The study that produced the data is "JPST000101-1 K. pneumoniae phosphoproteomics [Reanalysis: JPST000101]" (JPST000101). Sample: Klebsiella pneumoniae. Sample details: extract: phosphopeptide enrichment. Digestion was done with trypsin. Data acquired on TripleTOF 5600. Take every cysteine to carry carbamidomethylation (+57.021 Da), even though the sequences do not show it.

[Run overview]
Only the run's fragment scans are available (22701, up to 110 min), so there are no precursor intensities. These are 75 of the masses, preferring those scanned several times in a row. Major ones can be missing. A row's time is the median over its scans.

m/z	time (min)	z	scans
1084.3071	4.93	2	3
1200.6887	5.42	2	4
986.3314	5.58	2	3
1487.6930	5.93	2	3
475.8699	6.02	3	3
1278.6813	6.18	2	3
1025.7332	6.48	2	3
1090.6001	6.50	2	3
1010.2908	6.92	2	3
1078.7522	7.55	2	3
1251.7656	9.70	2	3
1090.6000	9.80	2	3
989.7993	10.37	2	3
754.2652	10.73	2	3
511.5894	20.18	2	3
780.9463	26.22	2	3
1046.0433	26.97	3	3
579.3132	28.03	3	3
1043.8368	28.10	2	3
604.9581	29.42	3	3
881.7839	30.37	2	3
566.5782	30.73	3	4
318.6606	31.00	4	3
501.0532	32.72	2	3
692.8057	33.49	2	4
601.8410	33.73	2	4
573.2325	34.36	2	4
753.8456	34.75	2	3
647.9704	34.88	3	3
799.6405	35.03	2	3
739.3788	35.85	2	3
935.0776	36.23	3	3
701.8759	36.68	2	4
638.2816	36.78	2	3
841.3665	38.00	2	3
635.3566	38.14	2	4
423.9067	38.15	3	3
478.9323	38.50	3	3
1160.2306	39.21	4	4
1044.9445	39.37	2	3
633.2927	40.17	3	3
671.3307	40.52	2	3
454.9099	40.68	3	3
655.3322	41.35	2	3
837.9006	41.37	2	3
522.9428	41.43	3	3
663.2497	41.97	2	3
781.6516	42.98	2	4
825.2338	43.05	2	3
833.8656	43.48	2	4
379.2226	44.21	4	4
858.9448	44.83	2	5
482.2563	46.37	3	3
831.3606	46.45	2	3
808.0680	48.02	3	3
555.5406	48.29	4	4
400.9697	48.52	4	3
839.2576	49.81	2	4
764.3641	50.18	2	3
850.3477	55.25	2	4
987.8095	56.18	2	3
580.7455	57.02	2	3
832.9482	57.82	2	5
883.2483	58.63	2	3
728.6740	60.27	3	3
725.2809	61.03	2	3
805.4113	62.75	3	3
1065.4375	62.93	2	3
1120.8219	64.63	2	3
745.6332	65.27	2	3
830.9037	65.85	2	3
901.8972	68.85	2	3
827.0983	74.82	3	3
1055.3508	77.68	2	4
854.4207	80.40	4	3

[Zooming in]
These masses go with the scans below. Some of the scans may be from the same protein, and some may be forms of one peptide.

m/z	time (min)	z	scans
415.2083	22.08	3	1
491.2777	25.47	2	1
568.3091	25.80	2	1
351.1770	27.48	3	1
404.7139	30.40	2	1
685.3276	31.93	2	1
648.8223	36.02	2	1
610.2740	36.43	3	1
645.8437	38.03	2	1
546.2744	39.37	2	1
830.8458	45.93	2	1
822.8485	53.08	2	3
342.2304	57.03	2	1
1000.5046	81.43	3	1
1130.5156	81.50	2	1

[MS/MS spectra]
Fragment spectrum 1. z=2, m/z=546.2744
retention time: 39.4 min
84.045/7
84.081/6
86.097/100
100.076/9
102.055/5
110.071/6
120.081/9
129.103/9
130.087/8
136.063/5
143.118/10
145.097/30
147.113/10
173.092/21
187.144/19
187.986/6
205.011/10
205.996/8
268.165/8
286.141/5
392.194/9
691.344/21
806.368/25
Match: ATIDGLENMK
ID confidence: secure
Other contenders: none close
Protein: Small ribosomal subunit protein uS5 (rpsE, A6TEV5)
Ions assigned: 84.045 (E-H2O immonium), 84.081 (K-NH3 immonium), 86.097 (L/I immonium), 102.055 (E immonium), 129.103 (y1-H2O), 130.087 (y1-NH3), 145.097 (a2), 147.113 (y1), 173.092 (b2), 268.165 (b3-H2O), 286.141 (int IDG), 392.194 (y3), 691.344 (y6), 806.368 (y7)

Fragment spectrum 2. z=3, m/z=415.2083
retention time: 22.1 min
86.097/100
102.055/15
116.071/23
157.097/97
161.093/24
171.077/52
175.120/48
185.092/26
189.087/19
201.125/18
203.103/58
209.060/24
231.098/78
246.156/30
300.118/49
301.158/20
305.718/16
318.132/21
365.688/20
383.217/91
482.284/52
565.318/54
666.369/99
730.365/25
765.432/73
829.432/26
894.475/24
Match: PSTEVTM(+15.99)VHAR
ID confidence: secure
Other contenders: none close
Protein: Osmotically-inducible lipoprotein OsmE (osmE, A0A939SSG6)
Ions assigned: 102.055 (E immonium), 157.097 (a2), 175.120 (y1), 185.092 (b2), 246.156 (y2), 300.118 (int STE-H2O), 318.132 (int STE), 365.688 (y6(2+)), 383.217 (y3), 482.284 (y4), 565.318 (y5-CH4SO), 666.369 (y6-CH4SO), 730.365 (y6), 765.432 (y7-CH4SO), 829.432 (y7), 894.475 (y8-CH4SO)

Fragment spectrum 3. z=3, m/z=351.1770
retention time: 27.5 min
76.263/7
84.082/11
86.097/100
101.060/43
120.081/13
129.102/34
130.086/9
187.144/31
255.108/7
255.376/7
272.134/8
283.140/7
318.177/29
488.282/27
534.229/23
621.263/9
Match: DRFDSLGNK
ID confidence: secure
Other contenders: none close
Protein: Queuine tRNA-ribosyltransferase (tgt, A6T5D8)
Ions assigned: 84.082 (K-NH3 immonium), 86.097 (L/I immonium), 120.081 (F immonium), 129.102 (y1-H2O), 130.086 (y1-NH3), 255.108 (b2-NH3), 272.134 (b2), 318.177 (y3), 534.229 (b4), 621.263 (b5)

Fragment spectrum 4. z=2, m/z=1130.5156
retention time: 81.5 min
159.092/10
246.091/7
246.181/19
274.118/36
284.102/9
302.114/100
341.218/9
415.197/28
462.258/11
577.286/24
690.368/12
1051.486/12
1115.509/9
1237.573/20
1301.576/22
Match: DWLLNMSVWYM(+15.99)DIDTDVK
ID confidence: probable
Other contenders: none close
Protein: Outer membrane protein W (ompW, A0A377W2I9)
Ions assigned: 159.092 (W immonium), 246.091 (int NM), 246.181 (y2), 274.118 (a2), 284.102 (b2-H2O), 302.114 (b2), 341.218 (int LLN), 415.197 (b3), 462.258 (y4), 577.286 (y5), 690.368 (y6), 1115.509 (y9), 1237.573 (y10-CH4SO), 1301.576 (y10)

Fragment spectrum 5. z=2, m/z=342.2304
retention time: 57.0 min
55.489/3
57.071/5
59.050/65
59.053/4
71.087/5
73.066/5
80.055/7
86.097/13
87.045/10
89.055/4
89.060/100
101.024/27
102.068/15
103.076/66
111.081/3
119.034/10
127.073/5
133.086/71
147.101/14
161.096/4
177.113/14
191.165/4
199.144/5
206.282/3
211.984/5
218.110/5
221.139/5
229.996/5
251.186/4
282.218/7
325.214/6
Match: no peptide assigned

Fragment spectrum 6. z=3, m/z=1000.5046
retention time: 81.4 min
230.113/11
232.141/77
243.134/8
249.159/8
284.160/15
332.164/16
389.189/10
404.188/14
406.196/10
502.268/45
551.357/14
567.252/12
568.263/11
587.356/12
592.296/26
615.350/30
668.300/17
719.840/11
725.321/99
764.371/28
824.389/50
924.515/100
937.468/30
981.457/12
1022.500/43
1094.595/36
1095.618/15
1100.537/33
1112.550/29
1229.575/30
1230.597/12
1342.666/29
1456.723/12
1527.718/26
Match: no reliable match

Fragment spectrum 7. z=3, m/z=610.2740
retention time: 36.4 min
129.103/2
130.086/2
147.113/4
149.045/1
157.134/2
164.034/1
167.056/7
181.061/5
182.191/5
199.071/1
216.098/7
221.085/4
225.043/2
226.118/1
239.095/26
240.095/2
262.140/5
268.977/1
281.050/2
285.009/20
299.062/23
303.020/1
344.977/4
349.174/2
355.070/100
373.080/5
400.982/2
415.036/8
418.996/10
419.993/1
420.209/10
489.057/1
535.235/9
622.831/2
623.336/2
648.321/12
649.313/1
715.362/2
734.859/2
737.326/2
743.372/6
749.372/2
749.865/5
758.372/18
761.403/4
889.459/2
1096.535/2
Match: SQS(+79.97)SDRAQQILDASDK
ID confidence: uncertain
Other contenders: SQSS(+79.97)DRAQQILDASDK (uncertain)
Same sequence; the site is what is uncertain.
Protein: Transaldolase (talB, A6T4E8)
Ions assigned, taking the likeliest candidate: 129.103 (y1-H2O), 130.086 (y1-NH3), 147.113 (y1), 199.071 (b2-NH3), 216.098 (b2), 262.140 (y2), 349.174 (y3), 420.209 (y4), 535.235 (y5), 622.831 (y11(2+)), 623.336 (y11(2+) M+1), 648.321 (y6), 758.372 (y14-H3PO4(2+)), 761.403 (y7), 889.459 (y8)

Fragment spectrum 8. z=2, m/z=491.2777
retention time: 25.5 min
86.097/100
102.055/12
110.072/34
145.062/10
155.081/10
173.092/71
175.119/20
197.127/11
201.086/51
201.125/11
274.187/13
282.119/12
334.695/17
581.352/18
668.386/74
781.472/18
Match: AEISGHIVR
ID confidence: secure
Other contenders: none close
Protein: Biotin carboxyl carrier protein of acetyl-CoA carboxylase (accB, A6TES2)
Ions assigned: 86.097 (L/I immonium), 102.055 (E immonium), 110.072 (H immonium), 145.062 (int SG), 173.092 (a2), 175.119 (y1), 201.086 (b2), 201.125 (int IS), 274.187 (y2), 282.119 (int SGH), 334.695 (y6(2+)), 581.352 (y5), 668.386 (y6), 781.472 (y7)

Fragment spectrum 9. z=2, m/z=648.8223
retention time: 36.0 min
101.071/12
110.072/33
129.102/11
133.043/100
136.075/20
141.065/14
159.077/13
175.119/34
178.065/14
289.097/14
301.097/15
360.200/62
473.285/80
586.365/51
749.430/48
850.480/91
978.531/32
Match: GTCQTYILGQR
ID confidence: secure
Other contenders: none close
Protein: Osmotically-inducible lipoprotein OsmE (osmE, A0A939SSG6)
Ions assigned: 101.071 (Q immonium), 133.043 (C(cam) immonium), 136.075 (Y immonium), 141.065 (b2-H2O), 159.077 (b2), 175.119 (y1), 289.097 (int CQ), 301.097 (b3-H2O), 360.200 (y3), 473.285 (y4), 586.365 (y5), 749.430 (y6), 850.480 (y7), 978.531 (y8)

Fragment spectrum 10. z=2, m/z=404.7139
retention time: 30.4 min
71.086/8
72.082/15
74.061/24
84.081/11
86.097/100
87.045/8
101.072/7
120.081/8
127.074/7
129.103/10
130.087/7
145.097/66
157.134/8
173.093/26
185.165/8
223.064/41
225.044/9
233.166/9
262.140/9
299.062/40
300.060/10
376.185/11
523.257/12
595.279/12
Match: TALFNDK
ID confidence: probable
Other contenders: none close
Protein: Osmotically-inducible protein Y (IE986_25400, A0A927DFJ6)
Ions assigned: 74.061 (a1), 84.081 (K-NH3 immonium), 86.097 (L/I immonium), 120.081 (F immonium), 129.103 (y1-H2O), 130.087 (y1-NH3), 145.097 (a2), 173.093 (b2), 262.140 (y2), 376.185 (y3), 523.257 (y4)

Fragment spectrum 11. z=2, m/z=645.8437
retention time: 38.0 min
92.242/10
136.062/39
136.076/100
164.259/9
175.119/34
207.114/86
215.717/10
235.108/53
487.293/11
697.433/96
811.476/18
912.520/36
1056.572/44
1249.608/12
Match: AYGSTNPINVVR
ID confidence: secure
Other contenders: none close
Protein: Small ribosomal subunit protein uS5 (rpsE, A6TEV5)
Ions assigned: 136.076 (Y immonium), 175.119 (y1), 207.114 (a2), 235.108 (b2), 487.293 (y4), 697.433 (y6), 811.476 (y7), 912.520 (y8), 1056.572 (y10)

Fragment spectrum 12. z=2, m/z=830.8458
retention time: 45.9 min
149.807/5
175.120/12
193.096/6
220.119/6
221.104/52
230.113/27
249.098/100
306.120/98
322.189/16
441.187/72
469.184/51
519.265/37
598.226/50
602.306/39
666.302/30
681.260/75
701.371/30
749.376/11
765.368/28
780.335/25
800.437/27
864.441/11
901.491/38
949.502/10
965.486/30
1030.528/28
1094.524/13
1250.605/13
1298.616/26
Match: (-17.03)-QHGYETVVM(+15.99)GAS(+79.97)FR
ID confidence: secure
Other contenders: none close
Protein: Transaldolase (talB, A6T4E8)
Ions assigned: 175.120 (y1), 221.104 (a2), 249.098 (b2), 306.120 (b3), 322.189 (y2), 441.187 (a4), 469.184 (b4), 519.265 (y5-H3PO4), 598.226 (b5), 666.302 (y6-H3PO4), 681.260 (b6-H2O), 765.368 (y7-H3PO4), 780.335 (b7-H2O), 864.441 (y8-H3PO4), 965.486 (y9-H3PO4), 1094.524 (y10-H3PO4)

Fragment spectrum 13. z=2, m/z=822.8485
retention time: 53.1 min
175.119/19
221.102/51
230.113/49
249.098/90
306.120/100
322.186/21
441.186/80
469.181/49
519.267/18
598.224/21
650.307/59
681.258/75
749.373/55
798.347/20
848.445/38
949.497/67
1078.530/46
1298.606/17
Compared with scan 12, the neutral mass is about 15.99 Da lighter. Shared peaks include scan 12's b2, b3, b4, b5, y1 and y2.
Match: (-17.03)-QHGYETVVMGAS(+79.97)FR
ID confidence: secure
Other contenders: none close
Protein: Transaldolase (talB, A6T4E8)
Ions assigned: 175.119 (y1), 221.102 (a2), 249.098 (b2), 306.120 (b3), 322.186 (y2), 441.186 (a4), 469.181 (b4), 519.267 (y5-H3PO4), 598.224 (b5), 650.307 (y6-H3PO4), 681.258 (b6-H2O), 749.373 (y7-H3PO4), 798.347 (b7), 848.445 (y8-H3PO4), 949.497 (y9-H3PO4), 1078.530 (y10-H3PO4), 1298.606 (y12-H3PO4)

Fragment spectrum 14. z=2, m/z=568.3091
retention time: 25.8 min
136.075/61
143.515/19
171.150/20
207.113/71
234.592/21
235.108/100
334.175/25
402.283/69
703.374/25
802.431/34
Match: none found

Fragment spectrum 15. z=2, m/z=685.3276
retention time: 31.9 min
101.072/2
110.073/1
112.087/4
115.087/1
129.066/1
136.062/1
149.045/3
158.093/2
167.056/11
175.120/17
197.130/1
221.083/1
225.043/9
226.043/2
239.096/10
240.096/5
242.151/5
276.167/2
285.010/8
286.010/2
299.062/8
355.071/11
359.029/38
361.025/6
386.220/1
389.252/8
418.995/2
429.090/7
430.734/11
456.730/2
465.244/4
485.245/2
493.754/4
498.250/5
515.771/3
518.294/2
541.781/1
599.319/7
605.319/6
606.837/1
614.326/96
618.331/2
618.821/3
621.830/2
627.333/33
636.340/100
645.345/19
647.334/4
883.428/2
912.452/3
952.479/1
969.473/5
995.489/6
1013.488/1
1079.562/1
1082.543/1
Match: GALTS(+79.97)GREELTR
ID confidence: probable
Other contenders: none close
Protein: Co-chaperone DjlA N-terminal domain-containing protein (DEJEEEBI_00174, A0A7G3NR15)
Ions assigned: 101.072 (a2), 112.087 (R-NH3 immonium), 129.066 (b2), 158.093 (y1-NH3), 175.120 (y1), 242.151 (b3), 276.167 (y2), 389.252 (y3), 430.734 (y7(2+)), 465.244 (y8-H3PO4(2+)), 515.771 (y9-H3PO4(2+)), 518.294 (y4), 636.340 (p-H3PO4(2+)), 647.334 (y5), 883.428 (b9-H3PO4)

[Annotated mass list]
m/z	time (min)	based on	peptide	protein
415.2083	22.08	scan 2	PSTEVTM(+15.99)VHAR	osmE
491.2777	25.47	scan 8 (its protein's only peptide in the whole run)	AEISGHIVR	accB (rests on one peptide)
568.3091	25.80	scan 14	no label	-
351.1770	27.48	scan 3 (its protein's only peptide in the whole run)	DRFDSLGNK	tgt (rests on one peptide)
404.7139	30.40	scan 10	TALFNDK	Osmotically-inducible protein Y (A0A927DFJ6)
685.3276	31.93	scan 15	GALTS(+79.97)GREELTR	Co-chaperone DjlA N-terminal domain-containing protein (A0A7G3NR15)
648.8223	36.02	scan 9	GTCQTYILGQR	osmE
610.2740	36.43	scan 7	SQS(+79.97)SDRAQQILDASDK (site uncertain)	talB
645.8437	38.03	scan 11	AYGSTNPINVVR	rpsE
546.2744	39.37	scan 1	ATIDGLENMK	rpsE
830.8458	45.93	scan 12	(-17.03)-QHGYETVVM(+15.99)GAS(+79.97)FR	talB
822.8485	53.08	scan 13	(-17.03)-QHGYETVVMGAS(+79.97)FR	talB
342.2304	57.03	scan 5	no label	-
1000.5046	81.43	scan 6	no label	-
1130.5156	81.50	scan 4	DWLLNMSVWYM(+15.99)DIDTDVK	ompW

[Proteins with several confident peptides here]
- Scans 1 and 11: 2 peptides of Small ribosomal subunit protein uS5 (rpsE, A6TEV5). These scans cover residues 127-148 of its 167 residues.
- Scans 2 and 9: 2 peptides of Osmotically-inducible lipoprotein OsmE (osmE, A0A939SSG6). These scans cover residues 55-76 of its 130 residues.
- Scans 7, 12 and 13: 2 peptides of Transaldolase (talB, A6T4E8). These scans cover residues 61-76 and 215-228 of its 317 residues.